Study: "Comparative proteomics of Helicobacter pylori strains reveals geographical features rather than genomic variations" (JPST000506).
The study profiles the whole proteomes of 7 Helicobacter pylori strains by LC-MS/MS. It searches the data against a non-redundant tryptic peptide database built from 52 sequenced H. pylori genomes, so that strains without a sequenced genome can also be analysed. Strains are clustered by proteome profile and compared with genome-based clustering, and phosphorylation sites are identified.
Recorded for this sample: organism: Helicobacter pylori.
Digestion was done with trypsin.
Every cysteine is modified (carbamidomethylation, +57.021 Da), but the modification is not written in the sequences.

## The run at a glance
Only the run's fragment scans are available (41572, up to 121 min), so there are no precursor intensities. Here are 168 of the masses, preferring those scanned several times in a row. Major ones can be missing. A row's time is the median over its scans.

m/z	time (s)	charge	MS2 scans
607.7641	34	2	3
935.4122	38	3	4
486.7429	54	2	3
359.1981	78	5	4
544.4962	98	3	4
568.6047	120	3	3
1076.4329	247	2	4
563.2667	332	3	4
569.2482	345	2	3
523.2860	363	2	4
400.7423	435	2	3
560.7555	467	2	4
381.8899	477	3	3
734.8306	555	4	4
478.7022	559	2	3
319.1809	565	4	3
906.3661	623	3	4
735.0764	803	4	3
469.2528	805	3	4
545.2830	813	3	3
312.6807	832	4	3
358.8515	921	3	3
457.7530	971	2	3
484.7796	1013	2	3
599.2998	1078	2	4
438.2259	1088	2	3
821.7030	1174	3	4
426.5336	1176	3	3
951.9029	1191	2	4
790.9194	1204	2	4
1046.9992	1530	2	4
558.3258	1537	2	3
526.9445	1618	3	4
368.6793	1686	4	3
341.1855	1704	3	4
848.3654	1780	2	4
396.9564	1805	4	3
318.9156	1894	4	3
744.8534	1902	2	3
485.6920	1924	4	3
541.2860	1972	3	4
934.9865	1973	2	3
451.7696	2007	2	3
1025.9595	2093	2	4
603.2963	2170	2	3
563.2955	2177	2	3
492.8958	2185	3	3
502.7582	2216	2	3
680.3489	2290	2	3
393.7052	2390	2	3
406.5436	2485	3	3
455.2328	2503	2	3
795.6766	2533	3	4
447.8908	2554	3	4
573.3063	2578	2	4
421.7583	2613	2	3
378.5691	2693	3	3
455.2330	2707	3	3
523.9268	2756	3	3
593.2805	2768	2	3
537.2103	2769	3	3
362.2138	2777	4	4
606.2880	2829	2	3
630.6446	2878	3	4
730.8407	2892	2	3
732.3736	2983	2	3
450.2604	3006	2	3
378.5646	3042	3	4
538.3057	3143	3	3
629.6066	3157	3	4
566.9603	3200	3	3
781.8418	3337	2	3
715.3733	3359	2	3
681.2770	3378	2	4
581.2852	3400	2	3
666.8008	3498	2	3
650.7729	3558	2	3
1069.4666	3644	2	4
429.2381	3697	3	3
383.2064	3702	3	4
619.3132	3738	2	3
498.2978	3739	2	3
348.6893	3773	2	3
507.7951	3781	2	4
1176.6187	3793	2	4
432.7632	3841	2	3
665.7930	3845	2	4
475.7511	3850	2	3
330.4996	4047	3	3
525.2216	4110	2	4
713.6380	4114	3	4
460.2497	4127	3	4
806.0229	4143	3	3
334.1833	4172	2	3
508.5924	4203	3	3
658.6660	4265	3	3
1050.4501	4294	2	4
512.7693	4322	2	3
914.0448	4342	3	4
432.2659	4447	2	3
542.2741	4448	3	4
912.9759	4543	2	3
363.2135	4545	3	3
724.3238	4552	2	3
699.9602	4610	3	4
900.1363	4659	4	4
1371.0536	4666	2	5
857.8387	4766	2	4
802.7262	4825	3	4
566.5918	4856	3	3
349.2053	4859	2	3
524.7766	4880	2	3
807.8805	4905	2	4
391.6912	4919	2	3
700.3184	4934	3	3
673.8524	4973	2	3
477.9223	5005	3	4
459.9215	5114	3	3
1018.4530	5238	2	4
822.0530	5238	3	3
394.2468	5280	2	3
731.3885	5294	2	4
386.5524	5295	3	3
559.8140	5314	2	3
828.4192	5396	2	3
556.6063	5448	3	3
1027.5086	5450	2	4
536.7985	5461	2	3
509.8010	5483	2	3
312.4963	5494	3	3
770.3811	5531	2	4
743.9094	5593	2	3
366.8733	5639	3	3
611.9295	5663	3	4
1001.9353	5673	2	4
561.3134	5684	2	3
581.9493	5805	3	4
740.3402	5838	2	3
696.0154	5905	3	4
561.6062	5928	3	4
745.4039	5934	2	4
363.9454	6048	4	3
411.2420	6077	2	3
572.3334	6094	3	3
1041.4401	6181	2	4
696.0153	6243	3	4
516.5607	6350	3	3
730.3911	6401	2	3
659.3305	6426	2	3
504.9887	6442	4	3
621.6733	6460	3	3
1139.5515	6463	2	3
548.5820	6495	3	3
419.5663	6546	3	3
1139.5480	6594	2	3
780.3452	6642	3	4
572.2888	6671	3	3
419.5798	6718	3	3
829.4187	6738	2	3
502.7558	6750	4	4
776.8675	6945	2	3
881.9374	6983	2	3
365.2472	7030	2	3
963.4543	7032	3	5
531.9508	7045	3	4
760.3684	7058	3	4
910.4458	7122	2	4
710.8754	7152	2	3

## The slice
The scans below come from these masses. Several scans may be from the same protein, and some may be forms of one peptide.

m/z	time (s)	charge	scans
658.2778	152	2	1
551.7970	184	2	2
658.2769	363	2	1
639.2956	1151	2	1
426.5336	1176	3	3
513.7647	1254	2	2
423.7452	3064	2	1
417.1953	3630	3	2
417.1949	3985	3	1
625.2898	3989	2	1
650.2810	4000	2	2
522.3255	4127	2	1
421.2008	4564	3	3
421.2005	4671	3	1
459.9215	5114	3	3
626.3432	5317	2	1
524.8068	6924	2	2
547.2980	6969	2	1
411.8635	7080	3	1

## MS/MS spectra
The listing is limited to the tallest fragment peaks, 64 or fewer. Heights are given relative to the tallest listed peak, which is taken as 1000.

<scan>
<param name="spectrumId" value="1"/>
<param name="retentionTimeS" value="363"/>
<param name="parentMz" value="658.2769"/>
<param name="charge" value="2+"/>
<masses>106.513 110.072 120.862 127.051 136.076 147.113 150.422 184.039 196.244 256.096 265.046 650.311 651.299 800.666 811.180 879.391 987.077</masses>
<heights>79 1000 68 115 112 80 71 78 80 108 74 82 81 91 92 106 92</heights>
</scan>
Assigned peaks: b2-H2O+ at 127.05 | Imm-Y at 136.08 | y1+ at 147.11 | b3-H2O+ at 256.10 | y5+ at 650.31 | y7+ at 879.39
Candidates: {"GSEYNDLM[Oxidation]DQK": "good"}
From: Chorismate synthase (aroC, P56122)

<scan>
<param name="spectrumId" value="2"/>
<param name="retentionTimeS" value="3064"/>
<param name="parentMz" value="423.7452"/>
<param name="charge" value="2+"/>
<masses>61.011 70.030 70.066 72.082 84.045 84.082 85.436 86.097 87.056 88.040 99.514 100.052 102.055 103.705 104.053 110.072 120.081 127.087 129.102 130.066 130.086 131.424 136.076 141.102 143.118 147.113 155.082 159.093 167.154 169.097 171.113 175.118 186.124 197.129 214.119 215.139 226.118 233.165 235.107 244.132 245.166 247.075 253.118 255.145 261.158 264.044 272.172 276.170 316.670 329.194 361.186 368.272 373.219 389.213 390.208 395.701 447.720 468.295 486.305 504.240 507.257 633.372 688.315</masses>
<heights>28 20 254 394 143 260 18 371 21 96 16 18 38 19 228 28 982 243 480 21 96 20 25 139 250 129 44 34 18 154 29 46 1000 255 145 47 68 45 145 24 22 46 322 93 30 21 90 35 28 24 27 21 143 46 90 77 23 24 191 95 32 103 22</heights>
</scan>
Assigned peaks: Imm-P at 70.07 | Imm-V at 72.08 | Imm-L/I at 86.10 | a1+ at 87.06 | Imm-F at 120.08 | y1+ at 175.12 | a2+ at 186.12 | int. IT-H2O at 197.13 | b2+ at 214.12 | int. IT at 215.14 | int. FI-CO at 233.17 | y2-NH3+ at 255.15 | int. FI at 261.16 | y2+ at 272.17 | b3+ at 361.19 | y3+ at 373.22 | y4-H2O+ at 468.30 | y4+ at 486.31 | y5+ at 633.37
Candidates: {"NVFITPR": "firm"}
From: Chorismate synthase (aroC, P56122)

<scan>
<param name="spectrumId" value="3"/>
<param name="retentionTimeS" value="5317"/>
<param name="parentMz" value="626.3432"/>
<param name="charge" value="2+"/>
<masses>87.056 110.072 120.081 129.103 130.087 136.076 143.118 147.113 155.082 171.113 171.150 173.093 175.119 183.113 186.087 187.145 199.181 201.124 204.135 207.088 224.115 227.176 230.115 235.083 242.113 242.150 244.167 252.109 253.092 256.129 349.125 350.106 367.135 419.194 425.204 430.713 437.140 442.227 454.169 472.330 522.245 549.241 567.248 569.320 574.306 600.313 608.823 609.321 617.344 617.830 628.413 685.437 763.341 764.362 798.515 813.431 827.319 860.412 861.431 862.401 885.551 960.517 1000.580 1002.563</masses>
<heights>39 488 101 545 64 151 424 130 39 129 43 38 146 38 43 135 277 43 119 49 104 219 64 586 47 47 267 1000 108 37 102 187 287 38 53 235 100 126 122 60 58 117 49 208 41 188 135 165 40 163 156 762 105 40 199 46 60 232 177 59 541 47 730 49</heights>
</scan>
Assigned peaks: a1+ at 87.06 | Imm-H at 110.07 | int. IG-CO at 143.12 | int. IG at 171.11 | y1+ at 175.12 | int. SI-H2O at 183.11 | int. LI-CO at 199.18 | int. SI at 201.12 | a2+ at 224.12 | int. LI at 227.18 | b2-NH3+ at 235.08 | b2+ at 252.11 | int. HD at 253.09 | b3-H2O+ at 349.13 | b3-NH3+ at 350.11 | b3+ at 367.14 | b4-NH3+ at 437.14 | b4+ at 454.17 | y4+ at 472.33 | b5-H2O+ at 549.24 | b5+ at 567.25 | y11++ at 569.32 | p-H2O++ at 617.34 | p-NH3++ at 617.83 | y6+ at 628.41 | y7+ at 685.44 | b8-NH3+ at 763.34 | y8+ at 798.52 | y9+ at 885.55 | y10+ at 1000.58
Candidates: {"NHDSIGGVALIR": "firm"}
From: Chorismate synthase (aroC, P56122)

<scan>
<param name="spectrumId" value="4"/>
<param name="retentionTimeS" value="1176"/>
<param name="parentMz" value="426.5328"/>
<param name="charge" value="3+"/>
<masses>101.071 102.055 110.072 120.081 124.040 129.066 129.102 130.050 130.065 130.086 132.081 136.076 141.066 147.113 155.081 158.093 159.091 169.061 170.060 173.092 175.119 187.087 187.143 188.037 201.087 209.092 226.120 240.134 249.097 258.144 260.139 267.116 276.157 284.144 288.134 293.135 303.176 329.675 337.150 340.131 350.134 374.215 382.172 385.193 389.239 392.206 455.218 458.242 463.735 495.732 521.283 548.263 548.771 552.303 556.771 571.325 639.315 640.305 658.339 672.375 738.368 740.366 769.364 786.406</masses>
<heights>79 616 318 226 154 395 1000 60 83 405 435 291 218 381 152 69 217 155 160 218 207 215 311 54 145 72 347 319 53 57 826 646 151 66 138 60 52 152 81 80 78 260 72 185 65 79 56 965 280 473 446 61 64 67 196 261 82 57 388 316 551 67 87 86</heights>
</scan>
Assigned peaks: Imm-Q at 101.07 | Imm-H at 110.07 | Imm-F at 120.08 | y1-NH3+ at 158.09 | Imm-W at 159.09 | y1+ at 175.12 | a2+ at 260.14 | b2+ at 288.13 | y2+ at 303.18 | y5++ at 329.68 | y3+ at 374.22 | y6-NH3++ at 385.19 | y8-CH4SO++ at 463.74 | y8++ at 495.73 | y4+ at 521.28 | y5+ at 658.34 | y6+ at 786.41
Candidates: {"TWGM[Oxidation]QHFAQR": "firm"}
From: GMP synthase [glutamine-hydrolyzing] (guaA, O25165)

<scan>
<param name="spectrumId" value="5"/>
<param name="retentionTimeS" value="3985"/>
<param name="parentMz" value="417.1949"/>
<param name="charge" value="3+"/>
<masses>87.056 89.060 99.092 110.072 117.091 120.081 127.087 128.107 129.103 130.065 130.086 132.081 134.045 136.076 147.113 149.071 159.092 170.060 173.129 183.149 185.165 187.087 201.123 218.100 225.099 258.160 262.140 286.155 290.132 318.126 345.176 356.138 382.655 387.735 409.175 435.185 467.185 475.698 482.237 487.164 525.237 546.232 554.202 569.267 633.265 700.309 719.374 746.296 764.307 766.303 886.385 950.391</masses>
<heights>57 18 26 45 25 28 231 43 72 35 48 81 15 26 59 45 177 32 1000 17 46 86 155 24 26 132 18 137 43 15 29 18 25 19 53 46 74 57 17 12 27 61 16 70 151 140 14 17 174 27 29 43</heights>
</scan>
Assigned peaks: Imm-H at 110.07 | y1-H2O+ at 129.10 | y1-NH3+ at 130.09 | y1+ at 147.11 | Imm-W at 159.09 | a2+ at 173.13 | b2+ at 201.12 | int. SH at 225.10 | int. VW-CO at 258.16 | y2+ at 262.14 | int. VW at 286.16 | int. WM-CO at 290.13 | int. WM at 318.13 | y3-CH4SO+ at 345.18 | int. MSH at 356.14 | y6++ at 382.66 | y3+ at 409.18 | y7-NH3++ at 467.19 | y7++ at 475.70 | y4-CH4SO+ at 482.24 | int. SHM[Oxidation]D at 487.16 | y8++ at 525.24 | y4+ at 546.23 | y5-CH4SO+ at 569.27 | y5+ at 633.27 | y6-CH4SO+ at 700.31 | y6-H2O+ at 746.30 | y6+ at 764.31 | y7-CH4SO+ at 886.39 | y7+ at 950.39
Candidates: {"SLVWMSHM[Oxidation]DK": "firm"}
From: GMP synthase [glutamine-hydrolyzing] (guaA, O25165)

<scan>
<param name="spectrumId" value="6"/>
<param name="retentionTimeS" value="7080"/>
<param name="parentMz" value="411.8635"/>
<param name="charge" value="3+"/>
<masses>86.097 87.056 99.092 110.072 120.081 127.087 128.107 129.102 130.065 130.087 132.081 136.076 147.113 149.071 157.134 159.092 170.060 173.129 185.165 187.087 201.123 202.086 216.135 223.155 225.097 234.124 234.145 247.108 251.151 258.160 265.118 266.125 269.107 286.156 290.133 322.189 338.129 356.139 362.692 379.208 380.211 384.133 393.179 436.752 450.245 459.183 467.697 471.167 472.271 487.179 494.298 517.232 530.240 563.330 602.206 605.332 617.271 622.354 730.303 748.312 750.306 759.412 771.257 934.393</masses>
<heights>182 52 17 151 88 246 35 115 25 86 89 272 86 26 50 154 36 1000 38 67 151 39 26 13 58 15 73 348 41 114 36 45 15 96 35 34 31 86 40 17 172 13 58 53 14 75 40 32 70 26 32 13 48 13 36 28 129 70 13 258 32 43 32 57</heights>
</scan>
Against scan 5, this peptide measures about 15.99 Da lighter. The peaks in common include scan 5's b2+ and y1+. Shifted by that mass: that scan's y3+ to 393.18, y4+ to 530.24, y5+ to 617.27, y6+ to 748.31, y7+ to 934.39.
Assigned peaks: Imm-L/I at 86.10 | Imm-H at 110.07 | y1-H2O+ at 129.10 | y1-NH3+ at 130.09 | y1+ at 147.11 | Imm-W at 159.09 | a2+ at 173.13 | b2+ at 201.12 | int. SH at 225.10 | int. VW-CO at 258.16 | int. HM at 269.11 | int. VW at 286.16 | int. MSH-H2O at 338.13 | int. MSH at 356.14 | int. HMD at 384.13 | y3+ at 393.18 | y7-NH3++ at 459.18 | y7++ at 467.70 | int. SHMD at 471.17 | int. MSHM at 487.18 | y8++ at 517.23 | y4+ at 530.24 | y5+ at 617.27 | y6-H2O+ at 730.30 | y6+ at 748.31 | y7+ at 934.39
Candidates: {"SLVWMSHMDK": "firm"}
From: GMP synthase [glutamine-hydrolyzing] (guaA, O25165)

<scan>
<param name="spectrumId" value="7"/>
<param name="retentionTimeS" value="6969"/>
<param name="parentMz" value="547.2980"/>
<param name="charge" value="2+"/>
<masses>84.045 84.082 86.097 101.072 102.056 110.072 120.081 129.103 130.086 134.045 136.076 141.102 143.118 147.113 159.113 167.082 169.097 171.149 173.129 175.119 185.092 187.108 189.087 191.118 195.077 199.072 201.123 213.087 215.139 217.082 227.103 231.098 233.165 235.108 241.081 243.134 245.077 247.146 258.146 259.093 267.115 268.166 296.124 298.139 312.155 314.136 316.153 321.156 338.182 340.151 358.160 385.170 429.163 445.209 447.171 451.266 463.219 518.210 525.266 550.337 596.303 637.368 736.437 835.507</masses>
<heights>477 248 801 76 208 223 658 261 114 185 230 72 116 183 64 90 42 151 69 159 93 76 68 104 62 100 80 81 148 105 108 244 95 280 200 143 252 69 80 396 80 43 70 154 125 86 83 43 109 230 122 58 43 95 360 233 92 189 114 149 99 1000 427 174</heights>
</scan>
Assigned peaks: Imm-E-H2O at 84.05 | Imm-L/I at 86.10 | a1+ at 102.06 | Imm-Y at 136.08 | int. VS-CO at 159.11 | int. VS-H2O at 169.10 | y1+ at 175.12 | int. VS at 187.11 | a2+ at 231.10 | b2-H2O+ at 241.08 | b2+ at 259.09 | y2-NH3+ at 321.16 | y2+ at 338.18 | b3-H2O+ at 340.15 | b3+ at 358.16 | y3+ at 451.27 | y4+ at 550.34 | y5+ at 637.37 | y6+ at 736.44 | y7+ at 835.51
Candidates: {"EEVVSVLYR": "firm"}
From: Ferric uptake regulation protein (fur, O25671)
Another precursor seems to contribute: ESVFIAPSED [z=2] - y1+ at 134.05 | b2+ at 217.08 | b3+ at 316.15 | y4+ at 447.17 | b4+ at 463.22 | y5+ at 518.21

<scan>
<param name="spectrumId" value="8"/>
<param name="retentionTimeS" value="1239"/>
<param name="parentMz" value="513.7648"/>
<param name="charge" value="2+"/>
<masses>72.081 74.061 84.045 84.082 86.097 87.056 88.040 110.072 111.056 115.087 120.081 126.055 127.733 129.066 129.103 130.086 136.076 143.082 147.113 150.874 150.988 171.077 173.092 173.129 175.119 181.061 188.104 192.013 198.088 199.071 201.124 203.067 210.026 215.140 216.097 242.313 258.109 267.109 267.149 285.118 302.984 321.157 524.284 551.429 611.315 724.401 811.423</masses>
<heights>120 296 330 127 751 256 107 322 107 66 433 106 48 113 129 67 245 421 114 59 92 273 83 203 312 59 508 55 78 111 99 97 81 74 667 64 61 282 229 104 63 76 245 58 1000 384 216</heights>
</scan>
Assigned peaks: Imm-V at 72.08 | Imm-T at 74.06 | Imm-L/I at 86.10 | a1+ at 87.06 | Imm-Y at 136.08 | int. SI-CO at 173.13 | y1+ at 175.12 | a2+ at 188.10 | b2-H2O+ at 198.09 | b2-NH3+ at 199.07 | int. SI at 201.12 | b2+ at 216.10 | b3-H2O+ at 285.12 | y2-NH3+ at 321.16 | y4+ at 524.28 | y5+ at 611.32 | y6+ at 724.40 | y7+ at 811.42
Candidates: {"NTSISSVYR": "firm"}
From: Ferric uptake regulation protein (fur, O25671)

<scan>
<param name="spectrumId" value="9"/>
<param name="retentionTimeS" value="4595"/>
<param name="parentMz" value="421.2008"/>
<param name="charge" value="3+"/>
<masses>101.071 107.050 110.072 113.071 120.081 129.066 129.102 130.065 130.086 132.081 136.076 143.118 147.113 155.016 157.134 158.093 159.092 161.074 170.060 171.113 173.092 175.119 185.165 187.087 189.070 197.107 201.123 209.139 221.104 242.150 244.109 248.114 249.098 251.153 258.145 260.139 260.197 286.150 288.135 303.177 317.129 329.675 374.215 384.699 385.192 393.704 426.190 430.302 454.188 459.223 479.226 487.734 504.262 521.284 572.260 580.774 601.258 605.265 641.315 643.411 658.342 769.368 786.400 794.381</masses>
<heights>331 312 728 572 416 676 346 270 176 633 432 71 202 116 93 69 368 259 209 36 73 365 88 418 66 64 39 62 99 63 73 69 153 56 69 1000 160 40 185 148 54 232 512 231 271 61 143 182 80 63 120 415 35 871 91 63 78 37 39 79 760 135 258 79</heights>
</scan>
Relative to scan 4, the neutral mass is about 16.00 Da lighter. Recurring here: that scan's b2+, y1+, y2+, y3+, y4+, y5+, y5++ and y6+. Moved by the same mass, divided by the ion's charge: that scan's y8++ to 487.73.
Assigned peaks: Imm-Q at 101.07 | Imm-H at 110.07 | Imm-F at 120.08 | y1-NH3+ at 158.09 | Imm-W at 159.09 | int. GM-CO at 161.07 | y1+ at 175.12 | int. GM at 189.07 | int. WG at 244.11 | a2+ at 260.14 | y2-NH3+ at 286.15 | b2+ at 288.14 | y2+ at 303.18 | int. GMQ at 317.13 | y5++ at 329.68 | y3+ at 374.22 | y6-NH3++ at 385.19 | y6++ at 393.70 | int. GMQH at 454.19 | y7++ at 459.22 | y8-NH3++ at 479.23 | y8++ at 487.73 | y4-NH3+ at 504.26 | y4+ at 521.28 | y9-NH3++ at 572.26 | y9++ at 580.77 | y5-NH3+ at 641.32 | y5+ at 658.34 | y6-NH3+ at 769.37 | y6+ at 786.40
Candidates: {"TWGMQHFAQR": "firm"}
From: GMP synthase [glutamine-hydrolyzing] (guaA, O25165)

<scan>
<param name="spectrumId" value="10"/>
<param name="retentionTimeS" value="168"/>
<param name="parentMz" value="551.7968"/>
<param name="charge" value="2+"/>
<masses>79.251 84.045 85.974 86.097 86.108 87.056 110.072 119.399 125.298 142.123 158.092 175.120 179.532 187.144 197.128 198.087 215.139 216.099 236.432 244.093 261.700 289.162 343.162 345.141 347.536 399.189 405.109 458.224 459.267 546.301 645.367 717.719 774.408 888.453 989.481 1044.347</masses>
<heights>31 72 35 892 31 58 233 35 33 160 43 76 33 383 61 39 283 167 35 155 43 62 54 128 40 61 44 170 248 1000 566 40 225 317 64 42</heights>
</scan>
Assigned peaks: Imm-E-H2O at 84.05 | Imm-L/I at 86.10 | Imm-N at 87.06 | y1-NH3+ at 158.09 | y1+ at 175.12 | a2+ at 187.14 | b2-H2O+ at 197.13 | int. TN-H2O at 198.09 | b2+ at 215.14 | int. TN at 216.10 | int. NE at 244.09 | y2+ at 289.16 | int. NEV at 343.16 | int. TNE at 345.14 | b4+ at 458.22 | y4+ at 459.27 | y5+ at 546.30 | y6+ at 645.37 | y7+ at 774.41 | y8+ at 888.45
Candidates: {"ITNEVSGINR": "firm"}
From: GMP synthase [glutamine-hydrolyzing] (guaA, O25165)

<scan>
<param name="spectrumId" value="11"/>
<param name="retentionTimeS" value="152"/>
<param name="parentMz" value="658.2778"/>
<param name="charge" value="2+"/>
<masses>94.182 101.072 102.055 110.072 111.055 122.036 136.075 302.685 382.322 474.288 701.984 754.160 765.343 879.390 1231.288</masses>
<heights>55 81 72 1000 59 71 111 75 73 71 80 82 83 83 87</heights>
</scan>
Assigned peaks: Imm-Q at 101.07 | Imm-E at 102.06 | Imm-Y at 136.08 | y6+ at 765.34 | y7+ at 879.39
Candidates: {"GSEYNDLM[Oxidation]DQK": "tentative"}
From: Chorismate synthase (aroC, P56122), if the peptide is right

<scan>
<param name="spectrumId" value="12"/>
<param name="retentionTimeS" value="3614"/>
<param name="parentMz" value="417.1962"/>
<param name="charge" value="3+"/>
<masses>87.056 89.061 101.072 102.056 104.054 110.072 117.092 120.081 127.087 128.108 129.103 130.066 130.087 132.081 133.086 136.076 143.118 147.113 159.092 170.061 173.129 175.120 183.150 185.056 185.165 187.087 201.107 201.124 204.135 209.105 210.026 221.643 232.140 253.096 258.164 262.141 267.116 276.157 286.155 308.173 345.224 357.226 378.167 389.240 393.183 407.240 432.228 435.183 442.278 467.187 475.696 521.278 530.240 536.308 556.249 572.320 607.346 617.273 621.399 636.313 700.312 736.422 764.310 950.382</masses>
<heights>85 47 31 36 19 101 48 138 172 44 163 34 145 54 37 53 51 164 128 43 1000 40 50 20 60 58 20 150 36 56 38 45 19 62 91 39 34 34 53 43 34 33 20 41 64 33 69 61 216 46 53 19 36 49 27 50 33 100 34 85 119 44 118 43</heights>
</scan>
The same precursor as scan 5, but 6 min earlier. A modification may sit on another residue here, which would move the fragments between the two sites. Recurring here: scan 5's b2+, y1+, y2+, y6+, y7+ and y7++.
Assigned peaks: Imm-M at 104.05 | Imm-H at 110.07 | y1-H2O+ at 129.10 | y1-NH3+ at 130.09 | y1+ at 147.11 | Imm-W at 159.09 | a2+ at 173.13 | b2+ at 201.12 | y2+ at 262.14 | int. VW at 286.16 | y3+ at 393.18 | y7-NH3++ at 467.19 | y7++ at 475.70 | y4+ at 530.24 | y5+ at 617.27 | y6-CH4SO+ at 700.31 | y6+ at 764.31 | y7+ at 950.38
Candidates: {"SLVWM[Oxidation]SHMDK": "firm"}
From: GMP synthase [glutamine-hydrolyzing] (guaA, O25165)
Another precursor seems to contribute: RSLTNAAFLEK [z=3] - y2+ at 276.16 | b3+ at 357.23 | y3+ at 389.24 | y4+ at 536.31 | b5+ at 572.32 | y5+ at 607.35

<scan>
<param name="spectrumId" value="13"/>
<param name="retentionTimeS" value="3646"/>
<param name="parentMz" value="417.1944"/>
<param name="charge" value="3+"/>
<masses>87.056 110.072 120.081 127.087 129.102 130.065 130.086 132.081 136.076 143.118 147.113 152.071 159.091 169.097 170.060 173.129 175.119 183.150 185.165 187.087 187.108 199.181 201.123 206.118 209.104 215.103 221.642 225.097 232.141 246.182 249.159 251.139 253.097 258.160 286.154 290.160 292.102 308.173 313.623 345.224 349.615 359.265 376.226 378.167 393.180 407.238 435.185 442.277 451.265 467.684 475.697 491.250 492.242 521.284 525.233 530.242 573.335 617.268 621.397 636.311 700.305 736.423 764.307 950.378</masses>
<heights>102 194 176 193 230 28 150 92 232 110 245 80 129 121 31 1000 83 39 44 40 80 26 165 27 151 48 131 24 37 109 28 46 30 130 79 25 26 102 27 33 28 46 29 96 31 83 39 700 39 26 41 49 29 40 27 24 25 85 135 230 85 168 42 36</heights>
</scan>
Same precursor as scan 5, but 6 min earlier. A modification may sit on another residue here, which would move the fragments between the two sites. The peaks in common include that scan's b2+, y1+, y6+, y7+, y7++ and y8++.
Assigned peaks: Imm-H at 110.07 | y1-H2O+ at 129.10 | y1-NH3+ at 130.09 | y1+ at 147.11 | Imm-W at 159.09 | a2+ at 173.13 | b2+ at 201.12 | y3+ at 393.18 | y7++ at 475.70 | y8++ at 525.23 | y4+ at 530.24 | y5+ at 617.27 | y6-CH4SO+ at 700.31 | y6+ at 764.31 | y7+ at 950.38
Candidates: {"SLVWM[Oxidation]SHMDK": "firm"}
From: GMP synthase [glutamine-hydrolyzing] (guaA, O25165)

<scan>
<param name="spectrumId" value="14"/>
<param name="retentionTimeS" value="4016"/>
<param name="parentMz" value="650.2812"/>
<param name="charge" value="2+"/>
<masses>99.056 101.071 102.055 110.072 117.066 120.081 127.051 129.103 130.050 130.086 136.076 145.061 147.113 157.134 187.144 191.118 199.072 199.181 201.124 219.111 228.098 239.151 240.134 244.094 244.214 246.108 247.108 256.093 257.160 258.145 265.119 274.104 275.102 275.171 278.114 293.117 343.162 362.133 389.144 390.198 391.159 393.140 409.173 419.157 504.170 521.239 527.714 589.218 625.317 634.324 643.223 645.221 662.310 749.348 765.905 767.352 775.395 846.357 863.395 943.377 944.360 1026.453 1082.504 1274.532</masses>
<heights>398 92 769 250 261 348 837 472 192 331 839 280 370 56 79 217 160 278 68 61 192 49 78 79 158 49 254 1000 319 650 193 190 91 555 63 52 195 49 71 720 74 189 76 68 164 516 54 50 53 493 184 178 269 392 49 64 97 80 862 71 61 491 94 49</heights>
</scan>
Relative to scan 1, the neutral mass is about 15.99 Da lighter. The peaks in common include scan 1's y1+. Moved by the same mass: that scan's y5+ to 634.32, y7+ to 863.40.
Assigned peaks: Imm-Q at 101.07 | Imm-E at 102.06 | a2+ at 117.07 | b2-H2O+ at 127.05 | y1-H2O+ at 129.10 | y1-NH3+ at 130.09 | Imm-Y at 136.08 | b2+ at 145.06 | y1+ at 147.11 | int. DQ at 244.09 | a3+ at 246.11 | b3-H2O+ at 256.09 | y2-H2O+ at 257.16 | y2-NH3+ at 258.15 | b3+ at 274.10 | y2+ at 275.17 | int. YN at 278.11 | int. NDL at 343.16 | y3+ at 390.20 | int. YND at 393.14 | b4-H2O+ at 419.16 | y4+ at 521.24 | y5+ at 634.32 | y6+ at 749.35 | y7+ at 863.40 | y8+ at 1026.45
Candidates: {"GSEYNDLMDQK": "firm"}
From: Chorismate synthase (aroC, P56122)

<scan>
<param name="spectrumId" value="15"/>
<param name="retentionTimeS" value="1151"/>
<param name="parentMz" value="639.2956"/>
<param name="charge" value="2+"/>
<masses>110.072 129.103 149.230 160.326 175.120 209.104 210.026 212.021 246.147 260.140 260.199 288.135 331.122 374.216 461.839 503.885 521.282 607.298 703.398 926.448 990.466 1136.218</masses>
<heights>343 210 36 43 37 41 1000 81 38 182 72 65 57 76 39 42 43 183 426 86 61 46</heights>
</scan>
Same neutral mass as scan 4, at another charge and at about the same time. Shared peaks include scan 4's b2+, y1+, y3+ and y4+.
Assigned peaks: Imm-H at 110.07 | y1+ at 175.12 | a2+ at 260.14 | b2+ at 288.14 | y3+ at 374.22 | y4+ at 521.28 | p-CH4SO++ at 607.30 | y8+ at 990.47
Candidates: {"TWGM[Oxidation]QHFAQR": "good"}
From: GMP synthase [glutamine-hydrolyzing] (guaA, O25165)

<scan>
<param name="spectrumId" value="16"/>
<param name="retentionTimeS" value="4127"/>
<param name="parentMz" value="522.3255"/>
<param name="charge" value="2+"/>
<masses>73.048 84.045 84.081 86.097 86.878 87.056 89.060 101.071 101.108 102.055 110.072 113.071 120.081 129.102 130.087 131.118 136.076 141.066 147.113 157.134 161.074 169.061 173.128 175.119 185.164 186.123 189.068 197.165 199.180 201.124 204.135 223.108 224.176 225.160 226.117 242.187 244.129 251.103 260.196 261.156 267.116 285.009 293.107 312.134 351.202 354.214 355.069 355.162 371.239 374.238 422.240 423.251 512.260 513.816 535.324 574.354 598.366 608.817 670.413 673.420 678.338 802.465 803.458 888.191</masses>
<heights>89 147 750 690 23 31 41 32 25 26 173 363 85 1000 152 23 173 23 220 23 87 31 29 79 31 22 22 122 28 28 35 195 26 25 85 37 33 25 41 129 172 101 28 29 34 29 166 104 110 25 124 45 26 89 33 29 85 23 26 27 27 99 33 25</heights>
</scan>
Assigned peaks: Imm-E-H2O at 84.05 | Imm-K-NH3 at 84.08 | Imm-L/I at 86.10 | Imm-N at 87.06 | a1+ at 101.11 | Imm-E at 102.06 | y1-H2O+ at 129.10 | y1-NH3+ at 130.09 | y1+ at 147.11 | b2-H2O+ at 224.18 | b2-NH3+ at 225.16 | b2+ at 242.19 | y2-NH3+ at 244.13 | y2+ at 261.16 | y3+ at 374.24 | p-NH3++ at 513.82 | y5+ at 574.35 | b6+ at 670.41 | y6+ at 673.42 | y7+ at 802.47
Candidates: {"KIEVSLLNK": "firm"}
From: Copper-transporting ATPase (DD751_02210, A0A496H7J1)

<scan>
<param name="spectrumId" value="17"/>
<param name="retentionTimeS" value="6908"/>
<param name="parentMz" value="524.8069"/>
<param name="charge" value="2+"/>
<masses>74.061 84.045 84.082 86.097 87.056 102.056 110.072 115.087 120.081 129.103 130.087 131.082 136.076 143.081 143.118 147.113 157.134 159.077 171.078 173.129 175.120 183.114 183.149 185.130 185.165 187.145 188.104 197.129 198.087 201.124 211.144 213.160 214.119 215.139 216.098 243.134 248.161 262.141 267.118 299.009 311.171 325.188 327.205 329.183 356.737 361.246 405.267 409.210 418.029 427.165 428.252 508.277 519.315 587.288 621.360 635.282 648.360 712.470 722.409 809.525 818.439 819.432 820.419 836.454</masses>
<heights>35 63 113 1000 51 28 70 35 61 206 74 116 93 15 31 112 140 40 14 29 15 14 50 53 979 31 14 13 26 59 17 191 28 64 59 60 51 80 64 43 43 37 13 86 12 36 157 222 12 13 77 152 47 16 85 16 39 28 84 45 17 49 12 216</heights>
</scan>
Assigned peaks: Imm-T at 74.06 | Imm-K-NH3 at 84.08 | Imm-L/I at 86.10 | Imm-N at 87.06 | Imm-F at 120.08 | y1-H2O+ at 129.10 | y1-NH3+ at 130.09 | y1+ at 147.11 | a2+ at 185.17 | int. TI-CO at 187.15 | int. NT-CO at 188.10 | int. TI-H2O at 197.13 | int. NT-H2O at 198.09 | b2+ at 213.16 | int. VN at 214.12 | int. TI at 215.14 | int. NT at 216.10 | y2+ at 262.14 | int. NTI-H2O at 311.17 | b3+ at 327.21 | int. NTI at 329.18 | y3+ at 409.21 | b4+ at 428.25 | y4+ at 508.28 | y5+ at 621.36 | y6+ at 722.41 | y7-H2O+ at 818.44 | y7-NH3+ at 819.43 | y7+ at 836.45
Candidates: {"LVNTIVFDK": "firm"}
From: Copper-transporting ATPase (DD751_02210, A0A496H7J1)

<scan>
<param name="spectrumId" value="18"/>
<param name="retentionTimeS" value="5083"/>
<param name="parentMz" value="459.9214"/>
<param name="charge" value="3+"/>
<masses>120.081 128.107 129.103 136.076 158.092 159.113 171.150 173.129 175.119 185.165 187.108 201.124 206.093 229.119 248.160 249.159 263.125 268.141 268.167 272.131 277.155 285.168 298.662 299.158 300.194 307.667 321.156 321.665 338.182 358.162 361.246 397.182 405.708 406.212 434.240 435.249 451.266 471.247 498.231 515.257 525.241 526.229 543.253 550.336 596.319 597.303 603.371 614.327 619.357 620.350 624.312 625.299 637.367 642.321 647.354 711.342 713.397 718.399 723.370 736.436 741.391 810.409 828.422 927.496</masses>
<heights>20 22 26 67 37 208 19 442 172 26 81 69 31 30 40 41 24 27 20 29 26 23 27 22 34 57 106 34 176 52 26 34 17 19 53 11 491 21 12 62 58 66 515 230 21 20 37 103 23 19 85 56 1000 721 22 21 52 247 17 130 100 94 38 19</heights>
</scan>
Compared with scan 7, this peptide measures about 284.16 Da heavier. Shared peaks include that scan's y1+, y2+, y3+, y4+, y5+ and y6+. Moved by the same mass: that scan's b2+ to 543.25 (b4+ here), b3+ to 642.32 (b5+ here).
Assigned peaks: Imm-Y at 136.08 | y1-NH3+ at 158.09 | int. VS-CO at 159.11 | y1+ at 175.12 | int. VS at 187.11 | int. EV-CO at 201.12 | int. EV at 229.12 | int. LY-CO at 249.16 | b4-H2O++ at 263.13 | b2-NH3+ at 268.14 | b4++ at 272.13 | int. LY at 277.16 | b2+ at 285.17 | int. SVL at 300.19 | y2-NH3+ at 321.16 | b5++ at 321.67 | y2+ at 338.18 | int. EEV at 358.16 | b3-NH3+ at 397.18 | b7-H2O++ at 405.71 | y3-NH3+ at 434.24 | y3+ at 451.27 | a4+ at 515.26 | b4-H2O+ at 525.24 | b4-NH3+ at 526.23 | b4+ at 543.25 | y4+ at 550.34 | a5+ at 614.33 | y5-H2O+ at 619.36 | b5-H2O+ at 624.31 | b5-NH3+ at 625.30 | y5+ at 637.37 | b5+ at 642.32 | a6+ at 713.40 | y6+ at 736.44 | b6+ at 741.39 | b7-H2O+ at 810.41 | b7+ at 828.42 | b8+ at 927.50
Candidates: {"QREEVVSVLYR": "firm"}
From: Ferric uptake regulation protein (fur, O25671)

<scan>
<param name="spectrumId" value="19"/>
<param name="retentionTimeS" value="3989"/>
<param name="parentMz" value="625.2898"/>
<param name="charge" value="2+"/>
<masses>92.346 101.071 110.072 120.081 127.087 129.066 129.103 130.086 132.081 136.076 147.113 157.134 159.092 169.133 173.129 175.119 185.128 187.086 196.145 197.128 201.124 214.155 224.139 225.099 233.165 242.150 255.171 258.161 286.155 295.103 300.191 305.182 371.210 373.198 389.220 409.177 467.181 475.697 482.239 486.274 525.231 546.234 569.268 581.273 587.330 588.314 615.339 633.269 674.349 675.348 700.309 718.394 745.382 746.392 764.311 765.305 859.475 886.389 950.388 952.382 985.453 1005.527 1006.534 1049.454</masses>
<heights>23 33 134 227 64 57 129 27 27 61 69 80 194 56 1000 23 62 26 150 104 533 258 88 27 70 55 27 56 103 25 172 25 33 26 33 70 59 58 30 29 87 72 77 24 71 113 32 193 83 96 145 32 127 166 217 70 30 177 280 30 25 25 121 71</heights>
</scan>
The same neutral mass as scan 12, at another charge, but 6 min later. A modification may sit on another residue here, which would move the fragments between the two sites. The peaks in common include scan 12's b2+, y1+, y6+, y7+ and y7++.
Assigned peaks: Imm-H at 110.07 | y1-H2O+ at 129.10 | y1-NH3+ at 130.09 | y1+ at 147.11 | Imm-W at 159.09 | a2+ at 173.13 | b2+ at 201.12 | int. SH at 225.10 | int. VW-CO at 258.16 | int. VW at 286.16 | b3+ at 300.19 | y3+ at 409.18 | y7-NH3++ at 467.18 | y7++ at 475.70 | y4-CH4SO+ at 482.24 | b4+ at 486.27 | y8++ at 525.23 | y4+ at 546.23 | y5-CH4SO+ at 569.27 | y5+ at 633.27 | y6-CH4SO+ at 700.31 | y6+ at 764.31 | y7-CH4SO+ at 886.39 | y7+ at 950.39 | y8-CH4SO+ at 985.45 | y8+ at 1049.45
Candidates: {"SLVWMSHM[Oxidation]DK": "firm"}
From: GMP synthase [glutamine-hydrolyzing] (guaA, O25165)

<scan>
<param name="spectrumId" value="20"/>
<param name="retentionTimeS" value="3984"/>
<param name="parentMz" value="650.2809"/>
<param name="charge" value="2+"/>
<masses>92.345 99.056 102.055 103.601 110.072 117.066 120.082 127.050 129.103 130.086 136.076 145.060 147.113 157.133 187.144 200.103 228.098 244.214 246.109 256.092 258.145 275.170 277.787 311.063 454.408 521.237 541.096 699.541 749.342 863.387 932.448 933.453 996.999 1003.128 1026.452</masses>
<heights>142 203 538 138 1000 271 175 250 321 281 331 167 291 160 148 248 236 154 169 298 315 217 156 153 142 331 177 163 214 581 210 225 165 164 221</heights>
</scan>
The same precursor as scan 14. Shared peaks include that scan's b2+, y1+, y2+, y4+, y6+, y7+ and y8+.
Assigned peaks: Imm-E at 102.06 | a2+ at 117.07 | b2-H2O+ at 127.05 | y1-H2O+ at 129.10 | y1-NH3+ at 130.09 | Imm-Y at 136.08 | b2+ at 145.06 | y1+ at 147.11 | a3+ at 246.11 | b3-H2O+ at 256.09 | y2-NH3+ at 258.15 | y2+ at 275.17 | y4+ at 521.24 | y6+ at 749.34 | y7+ at 863.39 | y8+ at 1026.45
Candidates: {"GSEYNDLMDQK": "firm"}
From: Chorismate synthase (aroC, P56122)

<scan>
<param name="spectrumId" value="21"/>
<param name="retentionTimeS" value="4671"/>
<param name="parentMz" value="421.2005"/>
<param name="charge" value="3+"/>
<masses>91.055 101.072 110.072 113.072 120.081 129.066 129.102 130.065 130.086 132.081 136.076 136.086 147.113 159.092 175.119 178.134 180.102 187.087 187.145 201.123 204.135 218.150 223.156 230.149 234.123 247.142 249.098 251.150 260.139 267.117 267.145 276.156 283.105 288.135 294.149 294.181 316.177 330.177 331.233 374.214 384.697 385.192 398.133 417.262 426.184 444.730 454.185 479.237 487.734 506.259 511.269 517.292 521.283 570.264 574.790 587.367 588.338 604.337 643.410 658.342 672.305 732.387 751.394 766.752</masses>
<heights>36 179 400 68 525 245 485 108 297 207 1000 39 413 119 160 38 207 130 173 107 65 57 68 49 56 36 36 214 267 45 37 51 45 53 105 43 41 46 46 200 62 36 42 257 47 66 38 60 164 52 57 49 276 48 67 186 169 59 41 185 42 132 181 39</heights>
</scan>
Same precursor as scan 9. Shared peaks include that scan's b2+, y1+, y3+, y4+, y5+ and y8++.
Assigned peaks: Imm-Q at 101.07 | Imm-H at 110.07 | Imm-F at 120.08 | Imm-W at 159.09 | y1+ at 175.12 | a2+ at 260.14 | b2+ at 288.14 | y3+ at 374.21 | y6-NH3++ at 385.19 | int. GMQH at 454.19 | y8++ at 487.73 | y4+ at 521.28 | y5+ at 658.34
Candidates: {"TWGMQHFAQR": "good"}
From: GMP synthase [glutamine-hydrolyzing] (guaA, O25165)
Another precursor seems to contribute: LM[Oxidation]LHYAGELAK [z=3] - y1+ at 147.11 | y2+ at 218.15 | y3+ at 331.23 | b4+ at 511.27 | y6+ at 588.34 | y7+ at 751.39

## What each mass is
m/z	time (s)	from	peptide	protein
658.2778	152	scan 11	GSEYNDLM[Oxidation]DQK (uncertain)	aroC, if the peptide is right
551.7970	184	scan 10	ITNEVSGINR	guaA
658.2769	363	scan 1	GSEYNDLM[Oxidation]DQK	aroC
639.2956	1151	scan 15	TWGM[Oxidation]QHFAQR	guaA
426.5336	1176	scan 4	TWGM[Oxidation]QHFAQR	guaA
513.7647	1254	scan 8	NTSISSVYR	fur
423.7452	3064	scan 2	NVFITPR	aroC
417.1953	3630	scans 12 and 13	SLVWM[Oxidation]SHMDK	guaA
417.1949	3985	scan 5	SLVWMSHM[Oxidation]DK	guaA
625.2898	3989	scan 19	SLVWMSHM[Oxidation]DK	guaA
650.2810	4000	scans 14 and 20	GSEYNDLMDQK	aroC
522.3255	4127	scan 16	KIEVSLLNK	Copper-transporting ATPase (A0A496H7J1)
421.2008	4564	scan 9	TWGMQHFAQR	guaA
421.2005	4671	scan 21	TWGMQHFAQR	guaA
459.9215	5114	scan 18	QREEVVSVLYR	fur
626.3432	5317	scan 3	NHDSIGGVALIR	aroC
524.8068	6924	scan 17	LVNTIVFDK	Copper-transporting ATPase (A0A496H7J1)
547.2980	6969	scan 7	EEVVSVLYR	fur
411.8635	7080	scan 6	SLVWMSHMDK	guaA

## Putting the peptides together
- Scans 1, 2, 3, 14 and 20: 3 peptides of Chorismate synthase (aroC, P56122). These scans cover residues 51-57, 196-207 and 259-269 of its 365 residues. Scan 11 may belong here too.
- Scans 4, 5, 6, 9, 10, 12, 13, 15, 19 and 21: 3 peptides of GMP synthase [glutamine-hydrolyzing] (guaA, O25165). These scans cover residues 121-130, 189-198 and 483-492 of its 508 residues.
- Scans 7, 8 and 18: 3 peptides of Ferric uptake regulation protein (fur, O25671). These scans cover residues 28-38 and 58-66 of its 150 residues.
- Scans 16 and 17: 2 peptides of Copper-transporting ATPase (DD751_02210, A0A496H7J1). These scans cover residues 31-39 and 428-436 of its 745 residues.